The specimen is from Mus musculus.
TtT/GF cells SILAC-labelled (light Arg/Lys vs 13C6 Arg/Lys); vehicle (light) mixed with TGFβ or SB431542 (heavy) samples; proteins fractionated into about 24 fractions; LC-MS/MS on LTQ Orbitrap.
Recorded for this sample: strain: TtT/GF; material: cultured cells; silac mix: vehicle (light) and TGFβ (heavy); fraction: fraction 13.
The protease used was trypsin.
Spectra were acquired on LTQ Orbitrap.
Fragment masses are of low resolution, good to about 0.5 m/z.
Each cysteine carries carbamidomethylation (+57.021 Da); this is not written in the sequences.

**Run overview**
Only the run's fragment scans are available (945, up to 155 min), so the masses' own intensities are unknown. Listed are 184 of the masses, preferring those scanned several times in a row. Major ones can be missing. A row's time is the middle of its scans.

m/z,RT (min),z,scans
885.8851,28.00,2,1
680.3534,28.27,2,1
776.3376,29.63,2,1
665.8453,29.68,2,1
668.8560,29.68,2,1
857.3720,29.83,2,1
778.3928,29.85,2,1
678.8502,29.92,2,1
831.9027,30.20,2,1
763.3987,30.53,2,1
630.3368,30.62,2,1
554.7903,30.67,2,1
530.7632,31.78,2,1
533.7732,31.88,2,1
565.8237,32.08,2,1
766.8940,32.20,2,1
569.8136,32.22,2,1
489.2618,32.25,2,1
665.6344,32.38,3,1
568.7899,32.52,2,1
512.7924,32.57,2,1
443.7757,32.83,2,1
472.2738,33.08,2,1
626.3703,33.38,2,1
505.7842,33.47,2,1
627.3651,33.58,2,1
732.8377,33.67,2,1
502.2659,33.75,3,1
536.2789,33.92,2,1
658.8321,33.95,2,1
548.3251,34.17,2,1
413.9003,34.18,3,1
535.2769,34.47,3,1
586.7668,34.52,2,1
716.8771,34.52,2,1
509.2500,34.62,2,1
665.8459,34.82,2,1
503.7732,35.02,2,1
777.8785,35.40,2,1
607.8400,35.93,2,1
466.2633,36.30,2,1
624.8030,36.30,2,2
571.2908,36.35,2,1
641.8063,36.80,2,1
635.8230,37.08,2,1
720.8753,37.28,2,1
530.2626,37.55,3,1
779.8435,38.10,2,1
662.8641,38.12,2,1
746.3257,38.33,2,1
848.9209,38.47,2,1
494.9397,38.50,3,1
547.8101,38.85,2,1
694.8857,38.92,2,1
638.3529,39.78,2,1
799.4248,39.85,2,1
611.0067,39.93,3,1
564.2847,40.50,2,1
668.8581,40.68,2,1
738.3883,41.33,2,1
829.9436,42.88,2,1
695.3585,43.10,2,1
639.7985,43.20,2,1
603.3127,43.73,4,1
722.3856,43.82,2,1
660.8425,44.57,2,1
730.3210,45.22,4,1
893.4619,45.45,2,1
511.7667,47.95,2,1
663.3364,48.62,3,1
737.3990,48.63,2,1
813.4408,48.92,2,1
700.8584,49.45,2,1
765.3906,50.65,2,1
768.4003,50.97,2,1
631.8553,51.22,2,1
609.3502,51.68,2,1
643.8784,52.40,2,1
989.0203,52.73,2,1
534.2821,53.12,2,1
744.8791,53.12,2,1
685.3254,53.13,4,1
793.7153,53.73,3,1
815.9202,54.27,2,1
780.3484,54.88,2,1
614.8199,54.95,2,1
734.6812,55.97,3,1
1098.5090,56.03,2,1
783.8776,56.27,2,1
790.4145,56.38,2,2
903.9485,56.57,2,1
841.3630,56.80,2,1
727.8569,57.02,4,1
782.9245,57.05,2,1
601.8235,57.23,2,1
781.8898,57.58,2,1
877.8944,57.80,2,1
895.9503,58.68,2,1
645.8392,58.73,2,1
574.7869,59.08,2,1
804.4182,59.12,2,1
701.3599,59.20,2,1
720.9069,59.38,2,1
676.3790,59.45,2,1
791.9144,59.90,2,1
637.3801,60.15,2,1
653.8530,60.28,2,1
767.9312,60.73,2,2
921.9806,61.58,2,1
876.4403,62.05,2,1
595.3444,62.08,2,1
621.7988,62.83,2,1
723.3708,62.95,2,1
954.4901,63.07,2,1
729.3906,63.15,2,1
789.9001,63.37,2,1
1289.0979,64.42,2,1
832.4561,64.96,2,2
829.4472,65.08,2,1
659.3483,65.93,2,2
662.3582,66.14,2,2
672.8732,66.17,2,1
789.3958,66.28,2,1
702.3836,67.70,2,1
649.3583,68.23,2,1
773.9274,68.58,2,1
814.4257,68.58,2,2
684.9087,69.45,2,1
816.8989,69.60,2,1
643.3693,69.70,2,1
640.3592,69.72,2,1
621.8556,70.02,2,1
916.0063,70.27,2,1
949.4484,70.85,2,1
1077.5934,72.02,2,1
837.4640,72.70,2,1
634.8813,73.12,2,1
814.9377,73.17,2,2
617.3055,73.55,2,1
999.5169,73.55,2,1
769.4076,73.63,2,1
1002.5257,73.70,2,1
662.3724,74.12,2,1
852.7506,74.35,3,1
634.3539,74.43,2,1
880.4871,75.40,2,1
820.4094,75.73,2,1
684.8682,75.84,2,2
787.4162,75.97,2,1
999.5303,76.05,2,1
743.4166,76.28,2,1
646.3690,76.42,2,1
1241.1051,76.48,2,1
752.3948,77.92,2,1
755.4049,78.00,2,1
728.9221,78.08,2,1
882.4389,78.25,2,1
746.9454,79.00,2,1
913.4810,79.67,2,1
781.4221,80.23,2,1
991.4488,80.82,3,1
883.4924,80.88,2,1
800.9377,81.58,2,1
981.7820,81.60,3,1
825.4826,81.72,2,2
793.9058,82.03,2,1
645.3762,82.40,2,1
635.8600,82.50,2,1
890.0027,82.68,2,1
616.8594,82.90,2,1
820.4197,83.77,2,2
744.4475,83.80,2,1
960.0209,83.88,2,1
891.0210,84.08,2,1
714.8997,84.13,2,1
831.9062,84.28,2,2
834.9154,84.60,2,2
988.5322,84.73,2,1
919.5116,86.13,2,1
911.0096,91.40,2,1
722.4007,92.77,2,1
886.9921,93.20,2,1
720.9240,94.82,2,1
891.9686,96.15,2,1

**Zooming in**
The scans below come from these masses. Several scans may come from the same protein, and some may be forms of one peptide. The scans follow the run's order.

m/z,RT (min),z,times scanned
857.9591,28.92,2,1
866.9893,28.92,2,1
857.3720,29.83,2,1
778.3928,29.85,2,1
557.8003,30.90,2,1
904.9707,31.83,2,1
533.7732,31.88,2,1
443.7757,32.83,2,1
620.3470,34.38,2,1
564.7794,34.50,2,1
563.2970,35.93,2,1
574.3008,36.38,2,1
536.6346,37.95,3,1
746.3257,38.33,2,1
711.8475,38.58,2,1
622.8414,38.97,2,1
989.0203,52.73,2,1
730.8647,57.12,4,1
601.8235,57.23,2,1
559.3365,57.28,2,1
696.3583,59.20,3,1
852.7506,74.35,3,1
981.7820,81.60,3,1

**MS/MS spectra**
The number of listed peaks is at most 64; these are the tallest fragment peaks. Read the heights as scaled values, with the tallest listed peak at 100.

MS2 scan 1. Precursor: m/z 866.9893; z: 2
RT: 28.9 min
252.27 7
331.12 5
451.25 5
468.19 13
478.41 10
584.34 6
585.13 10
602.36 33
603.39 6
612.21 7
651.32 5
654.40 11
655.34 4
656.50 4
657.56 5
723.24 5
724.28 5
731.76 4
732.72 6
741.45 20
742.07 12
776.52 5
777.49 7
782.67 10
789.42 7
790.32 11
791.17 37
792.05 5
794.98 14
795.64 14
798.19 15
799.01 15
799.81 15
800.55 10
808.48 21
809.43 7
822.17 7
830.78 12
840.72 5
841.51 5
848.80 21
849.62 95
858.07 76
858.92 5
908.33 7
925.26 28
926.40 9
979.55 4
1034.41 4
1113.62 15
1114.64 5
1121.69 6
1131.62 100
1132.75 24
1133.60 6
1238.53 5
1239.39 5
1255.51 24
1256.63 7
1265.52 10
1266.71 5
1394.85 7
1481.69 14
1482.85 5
Peak labels: 478.41 y4, 612.21 y5, 808.48 y7, 1034.41 y9, 1131.62 y10, 1265.52 y11, 1394.85 y12, 468.19 b4, 602.36 b5, 925.26 b8, 1121.69 b10, 1255.51 b11, 791.17 b14²⁺, 1113.62 y10-H2O, 451.25 b4-NH3, 584.34 b5-H2O, 585.13 b5-NH3, 908.33 b8-NH3, 1238.53 b11-NH3, 741.45 y13²⁺ or b13²⁺, 1481.69 b13 or y13, 858.07 precursor-H2O²⁺, 603.39 b5 M+1, 809.43 y7 M+1, 926.40 b8 M+1, 1132.75 y10 M+1, 1239.39 b11-NH3 M+1, 1256.63 b11 M+1, 1266.71 y11 M+1
Top candidate: HNSEK[Label:13C(6)]PPEPVK[Label:13C(6)]PEVK[Label:13C(6)] (confident, 99%)

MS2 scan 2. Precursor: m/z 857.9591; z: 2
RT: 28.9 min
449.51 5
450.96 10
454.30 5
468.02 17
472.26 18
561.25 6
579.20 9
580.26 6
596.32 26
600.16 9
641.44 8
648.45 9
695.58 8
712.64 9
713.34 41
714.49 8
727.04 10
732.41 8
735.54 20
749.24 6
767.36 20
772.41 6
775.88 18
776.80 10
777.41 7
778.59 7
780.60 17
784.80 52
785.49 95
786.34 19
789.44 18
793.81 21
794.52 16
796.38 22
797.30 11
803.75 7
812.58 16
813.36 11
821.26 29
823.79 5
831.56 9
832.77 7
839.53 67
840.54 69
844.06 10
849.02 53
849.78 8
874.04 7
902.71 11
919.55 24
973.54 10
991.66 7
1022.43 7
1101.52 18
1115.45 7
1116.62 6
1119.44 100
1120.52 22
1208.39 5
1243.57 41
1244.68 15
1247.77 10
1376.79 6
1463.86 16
Relative to scan 1, this peptide measures about 18.06 Da lighter. The peaks in common include that scan's b4. Shifted by that mass: that scan's y11 to 1247.77, y12 to 1376.79.
Peak labels: 472.26 y4, 600.16 y5, 796.38 y7, 1022.43 y9, 1119.44 y10, 1247.77 y11, 1376.79 y12, 1463.86 y13, 732.41 y13²⁺, 789.44 y14²⁺, 468.02 b4, 596.32 b5, 919.55 b8, 1115.45 b10, 1243.57 b11, 735.54 b13²⁺, 784.80 b14²⁺, 1101.52 y10-H2O, 450.96 b4-NH3, 579.20 b5-NH3, 772.41 b7-H2O, 849.02 precursor-H2O²⁺, 797.30 y7 M+1, 1116.62 b10 M+1, 1120.52 y10 M+1, 1244.68 b11 M+1
Top candidate: HNSEKPPEPVKPEVK (confident, 99%)

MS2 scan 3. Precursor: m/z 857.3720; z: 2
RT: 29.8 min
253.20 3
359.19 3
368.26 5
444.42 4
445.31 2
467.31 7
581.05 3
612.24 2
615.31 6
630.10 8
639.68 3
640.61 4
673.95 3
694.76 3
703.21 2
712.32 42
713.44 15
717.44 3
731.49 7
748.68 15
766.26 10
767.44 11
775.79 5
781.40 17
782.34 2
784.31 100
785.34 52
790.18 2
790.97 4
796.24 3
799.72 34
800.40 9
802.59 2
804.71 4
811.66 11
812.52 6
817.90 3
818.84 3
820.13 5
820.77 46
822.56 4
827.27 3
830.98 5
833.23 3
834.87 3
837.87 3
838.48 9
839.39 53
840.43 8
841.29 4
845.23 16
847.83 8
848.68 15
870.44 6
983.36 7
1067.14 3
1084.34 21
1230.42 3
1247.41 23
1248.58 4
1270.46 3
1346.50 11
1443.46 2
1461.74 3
Peak labels: 983.36 y8, 1084.34 y9, 1247.41 y10, 1346.50 y11, 799.72 y13²⁺, 630.10 b5, 1270.46 b11, 781.40 b13²⁺, 1230.42 y10-NH3, 1443.46 y12-H2O, 612.24 b5-H2O, 703.21 a6, 1248.58 y10 M+1
Top candidate: DHDVYTGNCAHYQK[Label:13C(6)] (confident, 99%)

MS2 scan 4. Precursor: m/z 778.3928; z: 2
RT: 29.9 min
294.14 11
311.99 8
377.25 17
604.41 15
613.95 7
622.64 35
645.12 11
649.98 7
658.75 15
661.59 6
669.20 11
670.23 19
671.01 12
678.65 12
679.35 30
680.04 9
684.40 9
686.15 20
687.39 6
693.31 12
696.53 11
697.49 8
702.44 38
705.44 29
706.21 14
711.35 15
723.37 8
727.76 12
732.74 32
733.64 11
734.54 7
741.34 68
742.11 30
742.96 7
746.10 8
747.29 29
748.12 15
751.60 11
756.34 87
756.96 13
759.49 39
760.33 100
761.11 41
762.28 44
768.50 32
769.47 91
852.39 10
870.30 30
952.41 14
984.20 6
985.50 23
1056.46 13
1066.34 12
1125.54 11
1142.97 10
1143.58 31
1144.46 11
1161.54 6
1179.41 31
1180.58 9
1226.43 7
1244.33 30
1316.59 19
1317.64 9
Peak labels: 377.25 y3, 604.41 y5, 741.34 y6, 870.30 y7, 985.50 y8, 1056.46 y9, 1143.58 y10, 1244.33 y11, 622.64 y11²⁺, 679.35 y12²⁺, 727.76 y13²⁺, 311.99 b3, 686.15 b7, 952.41 b9, 1066.34 b10, 1179.41 b11, 1316.59 b12, 702.44 b13²⁺, 723.37 y6-H2O, 852.39 y7-H2O, 1125.54 y10-H2O, 1226.43 y11-H2O, 613.95 y11-H2O²⁺, 294.14 b3-H2O, 1161.54 b11-H2O, 769.47 precursor-H2O²⁺, 1144.46 y10 M+1, 1180.58 b11 M+1, 1317.64 b12 M+1
Top candidate: TPLTSADEHNIHSK[Label:13C(6)] (confident, 99%)

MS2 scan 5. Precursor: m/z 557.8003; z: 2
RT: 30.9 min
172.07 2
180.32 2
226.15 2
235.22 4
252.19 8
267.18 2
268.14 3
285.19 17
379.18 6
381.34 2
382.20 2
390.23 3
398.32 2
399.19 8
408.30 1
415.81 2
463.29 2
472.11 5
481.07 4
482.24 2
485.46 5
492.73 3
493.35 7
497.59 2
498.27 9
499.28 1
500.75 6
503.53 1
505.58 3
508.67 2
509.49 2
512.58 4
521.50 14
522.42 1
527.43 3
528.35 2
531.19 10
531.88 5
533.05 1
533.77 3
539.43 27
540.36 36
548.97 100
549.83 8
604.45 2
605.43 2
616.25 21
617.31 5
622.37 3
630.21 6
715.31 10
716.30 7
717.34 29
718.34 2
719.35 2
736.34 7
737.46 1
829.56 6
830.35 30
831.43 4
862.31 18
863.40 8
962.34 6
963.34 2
Peak labels: 379.18 y3, 493.35 y4, 630.21 y5, 717.34 y6, 830.35 y7, 415.81 y7²⁺, 500.75 y9²⁺, 285.19 b3, 622.37 b6, 736.34 b7, 962.34 b9, 268.14 b3-NH3, 548.97 precursor-H2O²⁺, 737.46 b7 M+1, 831.43 y7 M+1, 963.34 b9 M+1
Top candidate: NGLLSHNPEK[Label:13C(6)] (confident, 99%)

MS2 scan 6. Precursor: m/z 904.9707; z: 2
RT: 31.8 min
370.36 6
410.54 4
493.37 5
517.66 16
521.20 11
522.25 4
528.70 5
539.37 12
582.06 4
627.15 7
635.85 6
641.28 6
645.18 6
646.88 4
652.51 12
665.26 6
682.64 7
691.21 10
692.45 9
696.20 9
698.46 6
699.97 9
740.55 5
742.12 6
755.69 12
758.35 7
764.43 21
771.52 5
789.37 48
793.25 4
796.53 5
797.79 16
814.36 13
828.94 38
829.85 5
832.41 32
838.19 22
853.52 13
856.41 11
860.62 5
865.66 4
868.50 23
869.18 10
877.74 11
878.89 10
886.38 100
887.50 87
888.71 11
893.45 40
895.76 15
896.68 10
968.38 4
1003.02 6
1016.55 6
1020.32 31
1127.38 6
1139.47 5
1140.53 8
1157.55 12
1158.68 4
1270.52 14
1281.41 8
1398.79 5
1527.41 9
Peak labels: 539.37 y4, 652.51 y5, 789.37 y6, 1016.55 y8, 1281.41 y10, 641.28 y10²⁺, 698.46 y11²⁺, 797.79 y13²⁺, 665.26 b6, 793.25 b7, 1020.32 b9, 1157.55 b10, 1270.52 b11, 1398.79 b12, 699.97 b12²⁺, 764.43 b13²⁺, 828.94 b14²⁺, 521.20 y4-H2O, 771.52 y6-H2O, 1139.47 b10-H2O, 1140.53 b10-NH3, 895.76 precursor-H2O²⁺, 1158.68 b10 M+1
Top candidate: LTAQNHQNLHIQEEK[Label:13C(6)] (confident, 99%)

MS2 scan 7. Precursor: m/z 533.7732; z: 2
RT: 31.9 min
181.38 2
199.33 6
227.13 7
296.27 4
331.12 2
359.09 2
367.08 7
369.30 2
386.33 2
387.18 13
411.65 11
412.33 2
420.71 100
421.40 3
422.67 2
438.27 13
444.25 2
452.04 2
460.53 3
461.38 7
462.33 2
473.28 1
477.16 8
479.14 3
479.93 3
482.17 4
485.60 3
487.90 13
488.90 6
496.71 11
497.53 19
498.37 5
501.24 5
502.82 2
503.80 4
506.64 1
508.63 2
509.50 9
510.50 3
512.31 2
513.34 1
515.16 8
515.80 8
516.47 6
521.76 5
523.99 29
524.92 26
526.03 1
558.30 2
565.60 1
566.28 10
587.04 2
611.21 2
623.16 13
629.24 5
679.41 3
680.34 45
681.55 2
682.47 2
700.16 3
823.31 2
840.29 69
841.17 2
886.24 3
Peak labels: 296.27 y2, 367.08 y3, 438.27 y4, 566.28 y6, 623.16 y7, 680.34 y8, 840.29 y9, 420.71 y9²⁺, 477.16 y10²⁺, 227.13 b2, 387.18 b3, 444.25 b4, 501.24 b5, 629.24 b7, 886.24 b10, 823.31 y9-NH3, 411.65 y9-H2O²⁺, 841.17 y9 M+1
Top candidate: LLCGGGAAADR[Label:13C(6)] (confident, 99%)

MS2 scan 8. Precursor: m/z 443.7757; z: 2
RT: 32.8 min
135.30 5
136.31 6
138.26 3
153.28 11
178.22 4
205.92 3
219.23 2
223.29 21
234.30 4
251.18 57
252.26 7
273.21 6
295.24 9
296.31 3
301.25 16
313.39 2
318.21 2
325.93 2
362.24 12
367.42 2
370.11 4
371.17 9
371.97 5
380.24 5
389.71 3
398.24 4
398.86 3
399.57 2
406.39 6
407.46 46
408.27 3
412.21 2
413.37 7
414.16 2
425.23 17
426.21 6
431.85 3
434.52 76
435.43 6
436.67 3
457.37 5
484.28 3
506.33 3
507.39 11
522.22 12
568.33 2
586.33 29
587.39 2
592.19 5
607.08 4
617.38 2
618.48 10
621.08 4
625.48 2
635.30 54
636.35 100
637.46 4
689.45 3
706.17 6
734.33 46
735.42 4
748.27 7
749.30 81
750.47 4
Peak labels: 153.28 y1, 507.39 y5, 636.35 y6, 749.30 y7, 251.18 b2, 380.24 b3, 522.22 b5, 635.30 b6, 734.33 b7, 362.24 b3-H2O, 617.38 b6-H2O, 223.29 a2, 434.52 precursor-H2O²⁺, 637.46 y6 M+1, 735.42 b7 M+1, 750.47 y7 M+1
Top candidate: HLEAALVK[Label:13C(6)] (confident, 99%)

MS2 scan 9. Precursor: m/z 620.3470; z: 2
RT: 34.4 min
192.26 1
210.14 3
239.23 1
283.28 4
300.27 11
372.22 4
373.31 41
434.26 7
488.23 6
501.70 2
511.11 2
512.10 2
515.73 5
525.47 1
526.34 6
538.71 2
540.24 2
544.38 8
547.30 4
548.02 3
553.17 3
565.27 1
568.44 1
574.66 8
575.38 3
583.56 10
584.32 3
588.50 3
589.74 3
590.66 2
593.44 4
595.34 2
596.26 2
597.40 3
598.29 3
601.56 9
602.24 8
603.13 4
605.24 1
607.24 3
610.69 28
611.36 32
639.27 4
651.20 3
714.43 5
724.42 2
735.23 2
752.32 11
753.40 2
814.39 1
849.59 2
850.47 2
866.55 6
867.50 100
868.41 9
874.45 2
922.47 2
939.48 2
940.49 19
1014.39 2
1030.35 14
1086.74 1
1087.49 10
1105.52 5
Peak labels: 210.14 y2, 373.31 y3, 488.23 y4, 601.56 y5, 714.43 y6, 940.49 y8, 300.27 b2, 526.34 b4, 639.27 b5, 752.32 b6, 867.50 b7, 1030.35 b8, 1087.49 b9, 283.28 b2-NH3, 850.47 b7-NH3, 724.42 a6, 611.36 precursor-H2O²⁺, 753.40 b6 M+1, 868.41 b7 M+1
Top candidate: HR[Label:13C(6)]PELIDYGK[Label:13C(6)] (confident, 99%)

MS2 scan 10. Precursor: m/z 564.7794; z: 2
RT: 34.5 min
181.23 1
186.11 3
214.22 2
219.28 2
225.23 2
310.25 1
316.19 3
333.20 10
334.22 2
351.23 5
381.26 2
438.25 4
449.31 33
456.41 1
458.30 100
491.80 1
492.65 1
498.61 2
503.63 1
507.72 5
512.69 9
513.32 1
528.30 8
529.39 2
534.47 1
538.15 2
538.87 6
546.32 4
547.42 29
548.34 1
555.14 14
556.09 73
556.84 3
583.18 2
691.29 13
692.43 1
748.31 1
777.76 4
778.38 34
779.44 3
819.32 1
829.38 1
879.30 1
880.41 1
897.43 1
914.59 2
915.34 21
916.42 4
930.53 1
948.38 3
Peak labels: 381.26 y3, 528.30 y4, 691.29 y5, 778.38 y6, 915.34 y7, 458.30 y7²⁺, 507.72 y8²⁺, 351.23 b3, 438.25 b4, 948.38 b8, 449.31 y7-H2O²⁺, 333.20 b3-H2O, 186.11 a2, 556.09 precursor-H2O²⁺, 529.39 y4 M+1, 692.43 y5 M+1, 779.44 y6 M+1, 916.42 y7 M+1
Top candidate: NVHSYFAER[Label:13C(6)] (confident, 99%)

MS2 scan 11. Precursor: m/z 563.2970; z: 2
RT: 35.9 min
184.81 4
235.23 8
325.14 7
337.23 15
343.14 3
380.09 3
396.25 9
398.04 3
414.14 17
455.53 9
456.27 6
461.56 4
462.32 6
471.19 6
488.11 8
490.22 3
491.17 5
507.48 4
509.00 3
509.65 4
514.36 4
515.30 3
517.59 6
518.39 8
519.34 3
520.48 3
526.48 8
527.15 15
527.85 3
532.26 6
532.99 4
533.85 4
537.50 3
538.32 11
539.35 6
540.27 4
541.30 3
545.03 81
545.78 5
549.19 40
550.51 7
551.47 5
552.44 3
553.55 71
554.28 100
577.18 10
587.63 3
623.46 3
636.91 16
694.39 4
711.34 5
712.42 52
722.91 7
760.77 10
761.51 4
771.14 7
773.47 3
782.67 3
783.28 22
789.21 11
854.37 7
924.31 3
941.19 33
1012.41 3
Peak labels: 337.23 y3, 549.19 y5, 712.42 y6, 783.28 y7, 854.37 y8, 941.19 y9, 471.19 y9²⁺, 1012.41 y10, 343.14 b4, 414.14 b5, 577.18 b6, 789.21 b8, 532.26 y5-NH3, 924.31 y9-NH3, 325.14 b4-H2O, 396.25 b5-H2O, 554.28 precursor-H2O²⁺
Top candidate: LASAAYPDPSK[Label:13C(6)] (confident, 99%)

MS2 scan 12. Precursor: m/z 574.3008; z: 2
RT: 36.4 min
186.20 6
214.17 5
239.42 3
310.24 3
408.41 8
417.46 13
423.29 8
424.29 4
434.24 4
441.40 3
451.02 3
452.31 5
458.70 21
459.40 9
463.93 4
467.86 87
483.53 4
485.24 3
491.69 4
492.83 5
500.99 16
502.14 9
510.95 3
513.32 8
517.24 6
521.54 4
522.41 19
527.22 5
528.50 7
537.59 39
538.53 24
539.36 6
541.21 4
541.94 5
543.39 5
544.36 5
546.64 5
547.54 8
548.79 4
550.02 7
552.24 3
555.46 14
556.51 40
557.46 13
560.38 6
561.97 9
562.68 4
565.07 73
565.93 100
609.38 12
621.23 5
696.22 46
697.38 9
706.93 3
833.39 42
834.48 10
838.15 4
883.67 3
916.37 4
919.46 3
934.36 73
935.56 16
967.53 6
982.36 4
Peak labels: 310.24 y2, 423.29 y3, 609.38 y4, 696.22 y5, 833.39 y6, 417.46 y6²⁺, 934.36 y7, 467.86 y7²⁺, 214.17 b2, 452.31 b4, 967.53 b8, 916.37 y7-H2O, 458.70 y7-H2O²⁺, 434.24 b4-H2O, 186.20 a2, 565.07 precursor-H2O²⁺, 697.38 y5 M+1, 834.48 y6 M+1, 935.56 y7 M+1
Top candidate: NVTHSWIER[Label:13C(6)] (confident, 99%)

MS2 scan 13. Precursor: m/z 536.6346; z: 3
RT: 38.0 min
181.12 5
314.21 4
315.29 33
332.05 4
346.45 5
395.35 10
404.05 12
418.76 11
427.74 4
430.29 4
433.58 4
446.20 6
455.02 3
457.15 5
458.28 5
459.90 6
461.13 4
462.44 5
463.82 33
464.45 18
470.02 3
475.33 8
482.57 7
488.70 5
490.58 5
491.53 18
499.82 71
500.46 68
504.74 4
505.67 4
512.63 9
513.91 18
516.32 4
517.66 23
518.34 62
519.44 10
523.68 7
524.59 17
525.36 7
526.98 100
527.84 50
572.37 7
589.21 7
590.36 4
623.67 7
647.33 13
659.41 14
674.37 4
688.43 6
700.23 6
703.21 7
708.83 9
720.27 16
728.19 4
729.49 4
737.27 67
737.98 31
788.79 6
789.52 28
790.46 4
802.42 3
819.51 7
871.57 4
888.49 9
Peak labels: 181.12 y1, 315.29 y2, 430.29 y3, 688.43 y5, 789.52 y6, 395.35 y6²⁺, 888.49 y7, 659.41 y11²⁺, 708.83 y12²⁺, 737.27 y13²⁺, 475.33 b5, 720.27 b7, 819.51 b8, 647.33 b12²⁺, 458.28 b5-NH3, 572.37 b6-NH3, 790.46 y6 M+1
Top candidate: K[Label:13C(6)]GVAINMVTEEDK[Label:13C(6)]R[Label:13C(6)] (confident, 99%)

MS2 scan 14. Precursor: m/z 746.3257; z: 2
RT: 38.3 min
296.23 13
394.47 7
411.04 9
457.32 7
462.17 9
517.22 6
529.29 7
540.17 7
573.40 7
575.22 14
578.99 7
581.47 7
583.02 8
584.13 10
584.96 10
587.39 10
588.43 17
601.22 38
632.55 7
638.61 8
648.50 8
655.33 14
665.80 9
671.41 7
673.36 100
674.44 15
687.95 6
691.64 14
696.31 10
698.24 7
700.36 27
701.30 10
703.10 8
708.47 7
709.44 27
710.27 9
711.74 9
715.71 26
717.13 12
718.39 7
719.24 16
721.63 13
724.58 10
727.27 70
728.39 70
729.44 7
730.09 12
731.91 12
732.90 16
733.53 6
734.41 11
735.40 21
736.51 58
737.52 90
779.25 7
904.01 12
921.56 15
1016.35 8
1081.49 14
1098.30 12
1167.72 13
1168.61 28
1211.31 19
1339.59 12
Peak labels: 394.47 y3, 588.43 y5, 735.40 y6, 921.56 y8, 1081.49 y9, 1168.61 y10, 411.04 b3, 1098.30 b9, 1339.59 b11, 718.39 y6-NH3, 296.23 a2, 737.52 precursor-H2O²⁺
Top candidate: CYSCGEFGHIQK[Label:13C(6)] (confident, 99%)

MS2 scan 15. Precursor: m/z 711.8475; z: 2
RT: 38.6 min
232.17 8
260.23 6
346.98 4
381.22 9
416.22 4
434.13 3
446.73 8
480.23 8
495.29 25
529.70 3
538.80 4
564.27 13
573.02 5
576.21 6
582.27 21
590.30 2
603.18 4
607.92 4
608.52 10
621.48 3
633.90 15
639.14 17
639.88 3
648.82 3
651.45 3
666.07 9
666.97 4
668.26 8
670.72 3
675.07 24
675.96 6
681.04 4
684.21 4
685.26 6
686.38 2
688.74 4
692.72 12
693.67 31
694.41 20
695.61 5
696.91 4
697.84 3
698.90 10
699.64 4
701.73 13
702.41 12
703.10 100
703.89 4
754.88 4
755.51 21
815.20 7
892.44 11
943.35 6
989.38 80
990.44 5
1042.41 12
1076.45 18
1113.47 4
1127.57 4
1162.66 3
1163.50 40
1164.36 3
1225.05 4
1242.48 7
Peak labels: 381.22 y3, 480.23 y4, 755.51 y6, 892.44 y7, 446.73 y7²⁺, 989.38 y8, 495.29 y8²⁺, 1076.45 y9, 538.80 y9²⁺, 1163.50 y10, 582.27 y10²⁺, 346.98 b3, 434.13 b4, 668.26 b6, 815.20 b7, 943.35 b8, 1042.41 b9, 1113.47 b10, 1242.48 b11, 590.30 y5-H2O, 416.22 b4-H2O, 232.17 a2, 703.10 precursor-H2O²⁺, 990.44 y8 M+1, 1164.36 y10 M+1
Top candidate: CVSSPHFQVAER[Label:13C(6)] (confident, 99%)

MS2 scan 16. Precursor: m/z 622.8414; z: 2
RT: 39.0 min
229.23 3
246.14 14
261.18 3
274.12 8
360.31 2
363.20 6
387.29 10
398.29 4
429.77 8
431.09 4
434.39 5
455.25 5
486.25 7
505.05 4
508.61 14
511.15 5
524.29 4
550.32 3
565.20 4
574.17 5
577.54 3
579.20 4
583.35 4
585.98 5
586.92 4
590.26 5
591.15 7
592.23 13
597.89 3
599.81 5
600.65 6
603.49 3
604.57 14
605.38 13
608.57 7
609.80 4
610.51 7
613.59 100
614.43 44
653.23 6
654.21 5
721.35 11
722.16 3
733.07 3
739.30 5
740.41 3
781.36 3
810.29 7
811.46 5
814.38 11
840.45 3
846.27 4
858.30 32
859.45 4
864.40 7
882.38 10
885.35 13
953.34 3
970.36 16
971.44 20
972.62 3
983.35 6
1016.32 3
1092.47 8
Peak labels: 363.20 y3, 592.23 y6, 721.35 y7, 858.30 y8, 971.44 y9, 274.12 b2, 387.29 b3, 524.29 b4, 653.23 b5, 781.36 b7, 882.38 b8, 1092.47 b10, 840.45 y8-H2O, 864.40 b8-H2O, 246.14 a2, 613.59 precursor-H2O²⁺, 722.16 y7 M+1, 859.45 y8 M+1, 972.62 y9 M+1
Top candidate: CLIHEGATPIK[Label:13C(6)] (confident, 99%)

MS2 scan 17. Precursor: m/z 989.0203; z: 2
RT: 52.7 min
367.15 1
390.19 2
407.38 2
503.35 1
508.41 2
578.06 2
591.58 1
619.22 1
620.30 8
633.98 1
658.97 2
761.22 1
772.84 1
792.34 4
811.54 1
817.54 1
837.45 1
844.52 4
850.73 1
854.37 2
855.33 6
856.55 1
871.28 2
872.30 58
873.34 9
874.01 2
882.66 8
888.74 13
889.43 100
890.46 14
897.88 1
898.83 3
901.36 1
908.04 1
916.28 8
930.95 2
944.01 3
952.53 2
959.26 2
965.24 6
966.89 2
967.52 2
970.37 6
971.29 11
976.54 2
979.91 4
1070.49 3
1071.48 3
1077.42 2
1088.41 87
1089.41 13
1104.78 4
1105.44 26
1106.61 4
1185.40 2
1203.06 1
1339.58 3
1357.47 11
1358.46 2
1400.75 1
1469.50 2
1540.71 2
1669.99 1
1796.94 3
Peak labels: 508.41 y5, 872.30 y9, 1088.41 y11, 1357.47 y14, 882.66 y17²⁺, 620.30 b5, 889.43 b8, 1105.44 b10, 1540.71 b15, 1796.94 b18, 898.83 b18²⁺, 855.33 y9-NH3, 1070.49 y11-H2O, 1071.48 y11-NH3, 1339.58 y14-H2O, 871.28 b8-H2O, 979.91 precursor-H2O²⁺, 873.34 y9 M+1, 890.46 b8 M+1, 1089.41 y11 M+1, 1106.61 b10 M+1, 1358.46 y14 M+1
Top candidate: VNPFR[Label:13C(6)]PGDSEPPVAAGAQR[Label:13C(6)] (confident, 99%)

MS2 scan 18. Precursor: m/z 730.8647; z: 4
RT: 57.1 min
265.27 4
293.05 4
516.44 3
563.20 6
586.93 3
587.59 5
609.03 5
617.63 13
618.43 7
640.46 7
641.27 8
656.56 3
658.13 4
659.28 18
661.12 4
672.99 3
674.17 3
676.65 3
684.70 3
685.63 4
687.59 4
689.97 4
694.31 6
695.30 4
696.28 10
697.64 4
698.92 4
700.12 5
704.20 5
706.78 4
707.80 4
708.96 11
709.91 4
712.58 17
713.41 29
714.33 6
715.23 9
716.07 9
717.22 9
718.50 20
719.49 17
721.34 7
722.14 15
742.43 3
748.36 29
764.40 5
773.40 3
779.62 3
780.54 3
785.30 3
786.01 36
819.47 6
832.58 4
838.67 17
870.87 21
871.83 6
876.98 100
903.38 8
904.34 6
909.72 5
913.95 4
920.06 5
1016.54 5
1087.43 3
Peak labels: 715.23 y6, 909.72 y8, 708.96 y12²⁺, 773.40 y13²⁺, 786.01 y21³⁺, 838.67 y23³⁺, 876.98 y24³⁺, 293.05 b2, 748.36 b7-H2O or y20³⁺
Top candidate: YEDGTISSNATHVEHPLCPPK[Label:13C(6)]PGFVR[Label:13C(6)] (fairly confident, 90%)

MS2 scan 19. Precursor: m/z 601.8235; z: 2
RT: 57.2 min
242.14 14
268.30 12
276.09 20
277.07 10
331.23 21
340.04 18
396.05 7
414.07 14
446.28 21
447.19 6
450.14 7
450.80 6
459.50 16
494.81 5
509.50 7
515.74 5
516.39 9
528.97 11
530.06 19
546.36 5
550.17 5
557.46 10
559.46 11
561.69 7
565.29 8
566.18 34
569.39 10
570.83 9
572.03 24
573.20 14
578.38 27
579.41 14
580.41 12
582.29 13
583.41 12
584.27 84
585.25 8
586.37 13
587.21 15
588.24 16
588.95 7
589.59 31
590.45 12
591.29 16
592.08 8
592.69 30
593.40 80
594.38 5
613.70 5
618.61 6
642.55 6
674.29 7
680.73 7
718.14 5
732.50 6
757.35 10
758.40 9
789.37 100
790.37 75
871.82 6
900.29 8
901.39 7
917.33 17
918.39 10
Peak labels: 331.23 y3, 446.28 y4, 789.37 y7, 917.33 y8, 459.50 y8²⁺, 515.74 y9²⁺, 566.18 y10²⁺, 414.07 b4, 757.35 b7, 674.29 y6-H2O, 268.30 b3-H2O, 592.69 precursor-H2O²⁺, 447.19 y4 M+1, 918.39 y8 M+1
Top candidate: ATIQPVFDPSK (fairly confident, 90%)

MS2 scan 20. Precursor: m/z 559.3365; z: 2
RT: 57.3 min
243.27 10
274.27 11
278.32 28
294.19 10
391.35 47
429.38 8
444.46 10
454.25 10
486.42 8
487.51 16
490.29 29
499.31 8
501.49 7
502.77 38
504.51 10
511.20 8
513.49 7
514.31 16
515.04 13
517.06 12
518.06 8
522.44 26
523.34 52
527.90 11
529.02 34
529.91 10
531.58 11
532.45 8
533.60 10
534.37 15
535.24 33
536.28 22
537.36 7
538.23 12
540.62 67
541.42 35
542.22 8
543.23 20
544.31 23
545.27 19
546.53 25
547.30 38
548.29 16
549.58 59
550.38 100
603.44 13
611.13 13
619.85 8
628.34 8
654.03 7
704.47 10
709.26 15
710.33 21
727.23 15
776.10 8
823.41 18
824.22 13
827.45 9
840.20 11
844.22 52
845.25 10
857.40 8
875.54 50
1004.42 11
Peak labels: 278.32 y2, 391.35 y3, 490.29 y4, 603.44 y5, 704.47 y6, 875.54 y8, 1004.42 y9, 502.77 y9²⁺, 243.27 b2, 628.34 b6, 727.23 b7, 857.40 y8-H2O, 710.33 b7-NH3, 823.41 b8-NH3, 550.38 precursor-H2O²⁺
Top candidate: IEGNTLVIPR[Label:13C(6)] (confident, 99%)

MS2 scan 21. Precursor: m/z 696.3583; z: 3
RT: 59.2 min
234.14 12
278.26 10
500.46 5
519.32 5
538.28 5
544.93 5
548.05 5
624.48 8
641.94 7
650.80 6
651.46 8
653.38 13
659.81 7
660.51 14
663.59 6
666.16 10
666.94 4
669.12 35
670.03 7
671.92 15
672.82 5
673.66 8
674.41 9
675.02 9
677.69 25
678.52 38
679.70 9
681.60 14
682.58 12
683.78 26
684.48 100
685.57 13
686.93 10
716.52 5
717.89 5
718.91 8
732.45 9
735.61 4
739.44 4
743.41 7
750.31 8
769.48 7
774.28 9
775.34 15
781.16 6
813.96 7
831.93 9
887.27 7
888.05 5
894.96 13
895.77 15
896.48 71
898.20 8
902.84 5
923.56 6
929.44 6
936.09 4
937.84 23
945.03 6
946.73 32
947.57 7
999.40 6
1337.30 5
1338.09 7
Peak labels: 519.32 y4, 769.48 y6, 898.20 y7, 999.40 y8, 500.46 y8²⁺, 669.12 y11²⁺, 718.91 y12²⁺, 775.34 y13²⁺, 831.93 y14²⁺, 896.48 y15²⁺, 946.73 y16²⁺, 677.69 y17³⁺, 538.28 b5, 750.31 b7, 544.93 b10²⁺, 659.81 b12²⁺, 278.26 b3-H2O, 732.45 b7-H2O, 650.80 b12-H2O²⁺, 945.03 b17-H2O²⁺
Top candidate: GHTEIIVPQLTESYNSHR[Label:13C(6)] (confident, 99%)

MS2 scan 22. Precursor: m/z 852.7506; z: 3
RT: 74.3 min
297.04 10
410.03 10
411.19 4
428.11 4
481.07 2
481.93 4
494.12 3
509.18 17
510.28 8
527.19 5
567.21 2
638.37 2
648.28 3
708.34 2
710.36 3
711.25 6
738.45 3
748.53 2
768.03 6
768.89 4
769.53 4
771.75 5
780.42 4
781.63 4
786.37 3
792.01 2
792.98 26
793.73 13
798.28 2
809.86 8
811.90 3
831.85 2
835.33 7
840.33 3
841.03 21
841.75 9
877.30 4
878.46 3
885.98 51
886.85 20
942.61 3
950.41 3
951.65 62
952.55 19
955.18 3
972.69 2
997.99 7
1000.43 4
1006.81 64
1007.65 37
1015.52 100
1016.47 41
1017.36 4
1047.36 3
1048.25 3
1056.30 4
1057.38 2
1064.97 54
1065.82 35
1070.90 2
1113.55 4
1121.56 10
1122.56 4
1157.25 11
Peak labels: 711.25 y6, 798.28 y7, 1000.43 y9, 1113.55 y10, 792.98 y15²⁺, 885.98 y17²⁺, 951.65 y18²⁺, 1015.52 y19²⁺, 1064.97 y20²⁺, 1121.56 y21²⁺, 1157.25 y22²⁺, 809.86 y23³⁺, 428.11 b4, 527.19 b5, 786.37 b7, 780.42 y7-H2O, 297.04 b3-H2O, 509.18 b5-H2O, 638.37 b6-NH3, 841.75 y16-H2O²⁺ or y16-NH3²⁺, 510.28 b5-H2O M+1
Top candidate: ENALVQMADGSQAQLAMSHLNGHK[Label:13C(6)] (confident, 99%)

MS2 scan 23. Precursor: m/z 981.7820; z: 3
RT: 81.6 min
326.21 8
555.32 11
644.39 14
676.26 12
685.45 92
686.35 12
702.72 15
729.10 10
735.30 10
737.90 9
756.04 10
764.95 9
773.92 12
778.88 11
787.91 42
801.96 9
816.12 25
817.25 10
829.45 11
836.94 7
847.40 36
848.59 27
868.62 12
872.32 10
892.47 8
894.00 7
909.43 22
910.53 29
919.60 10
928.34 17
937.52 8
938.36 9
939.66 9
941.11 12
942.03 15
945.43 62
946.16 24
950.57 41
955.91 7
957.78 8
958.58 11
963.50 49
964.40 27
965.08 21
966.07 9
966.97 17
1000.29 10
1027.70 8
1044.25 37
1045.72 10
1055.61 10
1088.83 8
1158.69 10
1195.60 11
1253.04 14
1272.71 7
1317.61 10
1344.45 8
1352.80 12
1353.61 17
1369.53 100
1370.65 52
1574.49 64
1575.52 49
Peak labels: 555.32 y5, 816.12 y7, 945.43 y8, 1044.25 y9, 1369.53 y12, 685.45 y12²⁺, 735.30 y13²⁺, 644.39 b6, 872.32 b8, 1574.49 b14, 787.91 b14²⁺, 894.00 b16²⁺, 950.57 b17²⁺, 1000.29 b18²⁺, 1253.04 b22²⁺, 1352.80 b24²⁺, 928.34 y8-NH3, 778.88 b14-H2O²⁺, 1055.61 b19-H2O²⁺, 817.25 y7 M+1, 1370.65 y12 M+1, 1575.52 b14 M+1
Top candidate: APK[Label:13C(6)]PEDIDEEDDDVPDLVENFDEASK[Label:13C(6)] (confident, 99%)

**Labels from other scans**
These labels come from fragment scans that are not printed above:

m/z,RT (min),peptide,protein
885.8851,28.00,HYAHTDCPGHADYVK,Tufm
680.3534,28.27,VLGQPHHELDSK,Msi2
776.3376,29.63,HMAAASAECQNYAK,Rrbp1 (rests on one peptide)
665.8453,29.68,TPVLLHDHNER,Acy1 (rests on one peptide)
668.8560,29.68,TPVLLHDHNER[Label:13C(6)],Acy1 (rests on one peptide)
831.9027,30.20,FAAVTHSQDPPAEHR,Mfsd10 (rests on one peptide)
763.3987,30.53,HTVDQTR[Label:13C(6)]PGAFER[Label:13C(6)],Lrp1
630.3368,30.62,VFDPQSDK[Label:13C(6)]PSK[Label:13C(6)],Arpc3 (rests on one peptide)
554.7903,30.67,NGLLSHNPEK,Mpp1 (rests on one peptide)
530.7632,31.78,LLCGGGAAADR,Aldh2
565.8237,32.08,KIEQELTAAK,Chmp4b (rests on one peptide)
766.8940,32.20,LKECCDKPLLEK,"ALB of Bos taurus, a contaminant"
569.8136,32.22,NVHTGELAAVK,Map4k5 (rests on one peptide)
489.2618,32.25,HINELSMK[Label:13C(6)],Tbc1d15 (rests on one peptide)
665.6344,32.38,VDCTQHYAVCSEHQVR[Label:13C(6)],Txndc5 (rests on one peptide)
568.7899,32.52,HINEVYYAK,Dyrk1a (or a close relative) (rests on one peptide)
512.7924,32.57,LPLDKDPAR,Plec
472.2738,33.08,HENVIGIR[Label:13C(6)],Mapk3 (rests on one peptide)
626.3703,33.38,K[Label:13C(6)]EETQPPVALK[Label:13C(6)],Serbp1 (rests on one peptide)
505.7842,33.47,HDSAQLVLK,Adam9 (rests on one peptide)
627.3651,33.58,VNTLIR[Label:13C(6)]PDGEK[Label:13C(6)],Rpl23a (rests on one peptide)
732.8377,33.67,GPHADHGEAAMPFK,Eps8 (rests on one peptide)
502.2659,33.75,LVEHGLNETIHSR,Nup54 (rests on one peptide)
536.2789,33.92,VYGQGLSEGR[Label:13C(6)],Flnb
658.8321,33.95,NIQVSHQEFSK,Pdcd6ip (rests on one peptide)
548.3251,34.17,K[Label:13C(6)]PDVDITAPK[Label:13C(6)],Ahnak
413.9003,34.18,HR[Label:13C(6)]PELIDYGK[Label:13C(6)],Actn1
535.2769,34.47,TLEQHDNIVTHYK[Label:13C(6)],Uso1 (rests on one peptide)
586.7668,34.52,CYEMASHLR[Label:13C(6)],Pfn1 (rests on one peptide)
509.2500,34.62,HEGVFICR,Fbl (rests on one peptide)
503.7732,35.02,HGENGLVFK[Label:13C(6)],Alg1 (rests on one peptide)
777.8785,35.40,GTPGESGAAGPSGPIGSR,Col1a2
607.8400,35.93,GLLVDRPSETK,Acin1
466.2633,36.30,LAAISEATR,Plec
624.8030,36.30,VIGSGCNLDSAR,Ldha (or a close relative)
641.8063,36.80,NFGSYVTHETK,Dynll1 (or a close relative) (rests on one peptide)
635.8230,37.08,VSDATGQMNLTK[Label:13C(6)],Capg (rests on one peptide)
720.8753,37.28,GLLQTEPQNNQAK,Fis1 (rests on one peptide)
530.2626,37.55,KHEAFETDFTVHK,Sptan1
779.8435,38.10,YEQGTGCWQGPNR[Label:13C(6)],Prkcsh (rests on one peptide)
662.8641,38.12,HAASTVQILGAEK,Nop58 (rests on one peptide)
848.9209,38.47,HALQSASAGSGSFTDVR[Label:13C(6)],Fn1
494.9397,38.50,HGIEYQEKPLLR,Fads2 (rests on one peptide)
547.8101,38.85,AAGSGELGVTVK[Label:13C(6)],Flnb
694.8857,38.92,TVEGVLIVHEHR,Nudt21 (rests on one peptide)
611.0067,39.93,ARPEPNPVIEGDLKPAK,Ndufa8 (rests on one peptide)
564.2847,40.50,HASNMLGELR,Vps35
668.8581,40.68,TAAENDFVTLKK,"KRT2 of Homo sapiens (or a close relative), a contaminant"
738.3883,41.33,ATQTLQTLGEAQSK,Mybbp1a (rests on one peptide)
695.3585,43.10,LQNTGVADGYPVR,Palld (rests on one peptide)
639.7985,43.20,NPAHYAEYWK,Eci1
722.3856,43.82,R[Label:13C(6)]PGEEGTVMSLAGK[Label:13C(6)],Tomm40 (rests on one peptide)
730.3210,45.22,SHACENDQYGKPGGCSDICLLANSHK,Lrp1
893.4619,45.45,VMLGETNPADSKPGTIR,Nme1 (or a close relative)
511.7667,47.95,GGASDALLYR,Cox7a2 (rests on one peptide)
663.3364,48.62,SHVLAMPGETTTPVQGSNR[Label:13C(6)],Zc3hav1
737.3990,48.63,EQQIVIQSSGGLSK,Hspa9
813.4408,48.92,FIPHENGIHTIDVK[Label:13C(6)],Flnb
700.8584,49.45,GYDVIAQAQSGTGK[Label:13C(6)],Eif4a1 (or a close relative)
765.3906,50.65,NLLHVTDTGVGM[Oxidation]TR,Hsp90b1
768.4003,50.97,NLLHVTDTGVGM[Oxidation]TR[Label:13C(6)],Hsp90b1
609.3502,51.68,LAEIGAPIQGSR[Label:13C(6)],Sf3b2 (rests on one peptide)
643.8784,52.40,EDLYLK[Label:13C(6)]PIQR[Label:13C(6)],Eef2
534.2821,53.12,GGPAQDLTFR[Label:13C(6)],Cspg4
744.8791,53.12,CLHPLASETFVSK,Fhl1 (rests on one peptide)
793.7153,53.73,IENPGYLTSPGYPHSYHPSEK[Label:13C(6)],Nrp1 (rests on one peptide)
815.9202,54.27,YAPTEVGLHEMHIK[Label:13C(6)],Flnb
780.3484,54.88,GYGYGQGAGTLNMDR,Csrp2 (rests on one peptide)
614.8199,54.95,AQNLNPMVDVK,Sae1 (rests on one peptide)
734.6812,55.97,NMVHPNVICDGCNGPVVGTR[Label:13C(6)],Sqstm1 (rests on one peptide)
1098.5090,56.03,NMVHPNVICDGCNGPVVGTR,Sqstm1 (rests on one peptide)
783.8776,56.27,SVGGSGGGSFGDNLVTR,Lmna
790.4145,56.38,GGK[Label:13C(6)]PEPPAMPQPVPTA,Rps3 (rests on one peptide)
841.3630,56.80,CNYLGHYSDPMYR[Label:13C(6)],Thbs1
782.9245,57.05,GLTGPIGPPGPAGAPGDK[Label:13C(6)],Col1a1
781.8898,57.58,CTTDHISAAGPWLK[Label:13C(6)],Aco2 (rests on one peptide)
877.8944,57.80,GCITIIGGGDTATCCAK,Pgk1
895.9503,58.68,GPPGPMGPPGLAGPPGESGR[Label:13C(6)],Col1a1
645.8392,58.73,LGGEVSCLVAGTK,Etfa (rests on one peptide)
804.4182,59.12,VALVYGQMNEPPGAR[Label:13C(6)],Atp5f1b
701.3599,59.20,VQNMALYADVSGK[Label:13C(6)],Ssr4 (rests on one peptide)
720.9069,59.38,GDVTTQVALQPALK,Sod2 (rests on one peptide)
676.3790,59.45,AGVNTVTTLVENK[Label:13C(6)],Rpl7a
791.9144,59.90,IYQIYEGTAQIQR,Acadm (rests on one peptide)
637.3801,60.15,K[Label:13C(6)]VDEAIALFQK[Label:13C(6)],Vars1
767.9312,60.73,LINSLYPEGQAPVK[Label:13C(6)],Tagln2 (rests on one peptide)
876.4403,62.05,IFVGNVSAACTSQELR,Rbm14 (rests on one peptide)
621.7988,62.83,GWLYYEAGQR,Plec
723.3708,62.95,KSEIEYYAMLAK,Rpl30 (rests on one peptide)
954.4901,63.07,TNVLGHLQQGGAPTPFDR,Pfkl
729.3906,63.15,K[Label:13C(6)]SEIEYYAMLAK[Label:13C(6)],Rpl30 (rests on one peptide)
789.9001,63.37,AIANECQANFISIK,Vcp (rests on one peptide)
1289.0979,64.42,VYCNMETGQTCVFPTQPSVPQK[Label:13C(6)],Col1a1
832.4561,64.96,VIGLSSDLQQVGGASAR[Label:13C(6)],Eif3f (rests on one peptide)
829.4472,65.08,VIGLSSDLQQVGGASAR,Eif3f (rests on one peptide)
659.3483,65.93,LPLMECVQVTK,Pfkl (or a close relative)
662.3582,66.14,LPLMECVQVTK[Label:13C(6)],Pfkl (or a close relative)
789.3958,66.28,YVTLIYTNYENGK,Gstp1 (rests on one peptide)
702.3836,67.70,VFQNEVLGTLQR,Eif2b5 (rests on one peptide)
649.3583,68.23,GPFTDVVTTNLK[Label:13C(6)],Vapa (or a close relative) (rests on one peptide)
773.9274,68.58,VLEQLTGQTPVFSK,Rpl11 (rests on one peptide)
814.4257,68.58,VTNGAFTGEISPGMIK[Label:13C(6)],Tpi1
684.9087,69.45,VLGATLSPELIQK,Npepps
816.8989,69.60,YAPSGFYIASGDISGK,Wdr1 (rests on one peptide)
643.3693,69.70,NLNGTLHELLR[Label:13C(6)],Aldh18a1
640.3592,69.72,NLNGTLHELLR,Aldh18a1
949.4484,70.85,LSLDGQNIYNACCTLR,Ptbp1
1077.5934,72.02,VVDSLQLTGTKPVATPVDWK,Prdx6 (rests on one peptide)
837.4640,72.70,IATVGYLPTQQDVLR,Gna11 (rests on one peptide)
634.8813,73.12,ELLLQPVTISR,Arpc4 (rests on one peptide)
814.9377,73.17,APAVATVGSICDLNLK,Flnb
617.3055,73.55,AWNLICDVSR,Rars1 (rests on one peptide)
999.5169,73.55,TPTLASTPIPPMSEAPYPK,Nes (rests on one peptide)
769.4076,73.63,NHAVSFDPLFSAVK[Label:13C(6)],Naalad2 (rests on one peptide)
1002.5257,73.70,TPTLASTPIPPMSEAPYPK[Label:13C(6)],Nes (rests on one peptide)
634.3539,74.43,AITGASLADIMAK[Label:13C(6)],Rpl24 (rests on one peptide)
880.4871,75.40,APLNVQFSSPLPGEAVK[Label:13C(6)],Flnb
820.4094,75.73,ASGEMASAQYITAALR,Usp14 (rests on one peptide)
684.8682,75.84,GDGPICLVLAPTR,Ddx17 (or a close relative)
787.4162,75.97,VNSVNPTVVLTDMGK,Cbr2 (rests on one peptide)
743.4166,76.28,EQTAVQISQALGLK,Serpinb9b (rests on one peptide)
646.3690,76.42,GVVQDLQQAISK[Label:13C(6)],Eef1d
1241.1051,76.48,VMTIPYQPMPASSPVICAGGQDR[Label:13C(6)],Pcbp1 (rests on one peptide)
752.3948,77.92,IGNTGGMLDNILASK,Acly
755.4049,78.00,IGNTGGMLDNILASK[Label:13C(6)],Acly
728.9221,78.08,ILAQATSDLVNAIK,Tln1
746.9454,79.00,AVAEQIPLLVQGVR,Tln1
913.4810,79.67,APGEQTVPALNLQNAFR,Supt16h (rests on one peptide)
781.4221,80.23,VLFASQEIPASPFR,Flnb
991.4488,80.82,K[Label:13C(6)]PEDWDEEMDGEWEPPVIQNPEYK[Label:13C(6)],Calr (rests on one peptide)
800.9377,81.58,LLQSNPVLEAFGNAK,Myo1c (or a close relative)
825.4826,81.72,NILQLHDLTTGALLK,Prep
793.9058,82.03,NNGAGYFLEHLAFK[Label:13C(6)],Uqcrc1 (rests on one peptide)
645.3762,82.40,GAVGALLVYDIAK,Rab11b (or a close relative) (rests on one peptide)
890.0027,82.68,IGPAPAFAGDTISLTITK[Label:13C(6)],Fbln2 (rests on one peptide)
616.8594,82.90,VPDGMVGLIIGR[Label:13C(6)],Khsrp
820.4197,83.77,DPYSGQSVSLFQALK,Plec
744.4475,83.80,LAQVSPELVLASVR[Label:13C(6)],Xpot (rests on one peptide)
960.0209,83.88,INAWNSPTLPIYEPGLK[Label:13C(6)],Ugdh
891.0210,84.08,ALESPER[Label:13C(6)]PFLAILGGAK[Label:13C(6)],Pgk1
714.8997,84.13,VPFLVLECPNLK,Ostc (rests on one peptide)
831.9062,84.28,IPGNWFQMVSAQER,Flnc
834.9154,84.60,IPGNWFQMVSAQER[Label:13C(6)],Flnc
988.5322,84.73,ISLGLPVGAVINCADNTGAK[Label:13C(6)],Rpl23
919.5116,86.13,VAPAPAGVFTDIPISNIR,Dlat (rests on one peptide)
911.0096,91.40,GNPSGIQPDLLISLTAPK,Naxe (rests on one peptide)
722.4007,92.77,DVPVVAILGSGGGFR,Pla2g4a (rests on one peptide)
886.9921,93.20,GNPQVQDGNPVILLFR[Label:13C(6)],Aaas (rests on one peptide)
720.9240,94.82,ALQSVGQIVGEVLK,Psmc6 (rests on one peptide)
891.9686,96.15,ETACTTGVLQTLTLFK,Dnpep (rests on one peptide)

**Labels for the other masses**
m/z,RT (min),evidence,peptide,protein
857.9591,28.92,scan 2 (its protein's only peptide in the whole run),HNSEKPPEPVKPEVK,Chordc1 (rests on one peptide)
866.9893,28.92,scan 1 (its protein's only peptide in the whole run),HNSEK[Label:13C(6)]PPEPVK[Label:13C(6)]PEVK[Label:13C(6)],Chordc1 (rests on one peptide)
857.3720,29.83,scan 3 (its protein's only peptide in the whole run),DHDVYTGNCAHYQK[Label:13C(6)],Angptl2 (rests on one peptide)
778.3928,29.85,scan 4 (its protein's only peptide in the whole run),TPLTSADEHNIHSK[Label:13C(6)],Cep170 (rests on one peptide)
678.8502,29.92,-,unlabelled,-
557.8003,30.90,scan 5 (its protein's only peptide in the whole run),NGLLSHNPEK[Label:13C(6)],Mpp1 (rests on one peptide)
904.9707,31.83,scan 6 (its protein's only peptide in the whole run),LTAQNHQNLHIQEEK[Label:13C(6)],Dnttip2 (rests on one peptide)
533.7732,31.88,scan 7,LLCGGGAAADR[Label:13C(6)],Aldh2
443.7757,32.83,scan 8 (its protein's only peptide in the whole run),HLEAALVK[Label:13C(6)],Srrm2 (rests on one peptide)
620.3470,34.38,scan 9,HR[Label:13C(6)]PELIDYGK[Label:13C(6)],Actn1
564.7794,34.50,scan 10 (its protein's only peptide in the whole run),NVHSYFAER[Label:13C(6)],Anxa8 (rests on one peptide)
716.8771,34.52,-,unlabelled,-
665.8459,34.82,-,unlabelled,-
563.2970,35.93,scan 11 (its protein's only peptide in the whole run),LASAAYPDPSK[Label:13C(6)],Yars1 (rests on one peptide)
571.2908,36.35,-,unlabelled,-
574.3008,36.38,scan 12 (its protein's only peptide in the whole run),NVTHSWIER[Label:13C(6)],Larp7 (rests on one peptide)
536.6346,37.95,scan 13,K[Label:13C(6)]GVAINMVTEEDK[Label:13C(6)]R[Label:13C(6)],Eif4a1
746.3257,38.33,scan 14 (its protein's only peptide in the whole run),CYSCGEFGHIQK[Label:13C(6)],Cnbp (rests on one peptide)
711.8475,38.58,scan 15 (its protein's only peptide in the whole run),CVSSPHFQVAER[Label:13C(6)],Ppp2r5b (or a close relative) (rests on one peptide)
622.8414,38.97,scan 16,CLIHEGATPIK[Label:13C(6)],a variant or close relative of Hspg2
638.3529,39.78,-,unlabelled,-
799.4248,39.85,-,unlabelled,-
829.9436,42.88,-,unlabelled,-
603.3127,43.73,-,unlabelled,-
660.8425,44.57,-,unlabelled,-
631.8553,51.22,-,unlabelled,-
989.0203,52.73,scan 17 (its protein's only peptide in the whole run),VNPFR[Label:13C(6)]PGDSEPPVAAGAQR[Label:13C(6)],Zyx (rests on one peptide)
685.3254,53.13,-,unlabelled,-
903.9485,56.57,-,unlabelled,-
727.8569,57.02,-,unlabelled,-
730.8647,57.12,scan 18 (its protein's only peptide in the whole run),YEDGTISSNATHVEHPLCPPK[Label:13C(6)]PGFVR[Label:13C(6)],Stard5 (rests on one peptide)
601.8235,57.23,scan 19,ATIQPVFDPSK,-
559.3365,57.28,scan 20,IEGNTLVIPR[Label:13C(6)],Hspg2
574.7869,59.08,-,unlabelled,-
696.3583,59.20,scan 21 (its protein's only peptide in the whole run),GHTEIIVPQLTESYNSHR[Label:13C(6)],Uba6 (rests on one peptide)
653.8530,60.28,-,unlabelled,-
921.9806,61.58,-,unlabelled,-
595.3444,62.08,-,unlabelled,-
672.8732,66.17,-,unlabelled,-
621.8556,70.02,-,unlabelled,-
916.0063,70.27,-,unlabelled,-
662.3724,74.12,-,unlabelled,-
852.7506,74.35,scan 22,ENALVQMADGSQAQLAMSHLNGHK[Label:13C(6)],Ptbp1
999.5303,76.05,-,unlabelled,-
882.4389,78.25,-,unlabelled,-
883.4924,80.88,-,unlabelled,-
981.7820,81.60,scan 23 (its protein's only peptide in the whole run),APK[Label:13C(6)]PEDIDEEDDDVPDLVENFDEASK[Label:13C(6)],Btf3l4 (rests on one peptide)
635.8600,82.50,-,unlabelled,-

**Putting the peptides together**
- Scans 16 and 20: 2 peptides of Basement membrane-specific heparan sulfate proteoglycan core protein (Hspg2, Q05793) or of its close relatives.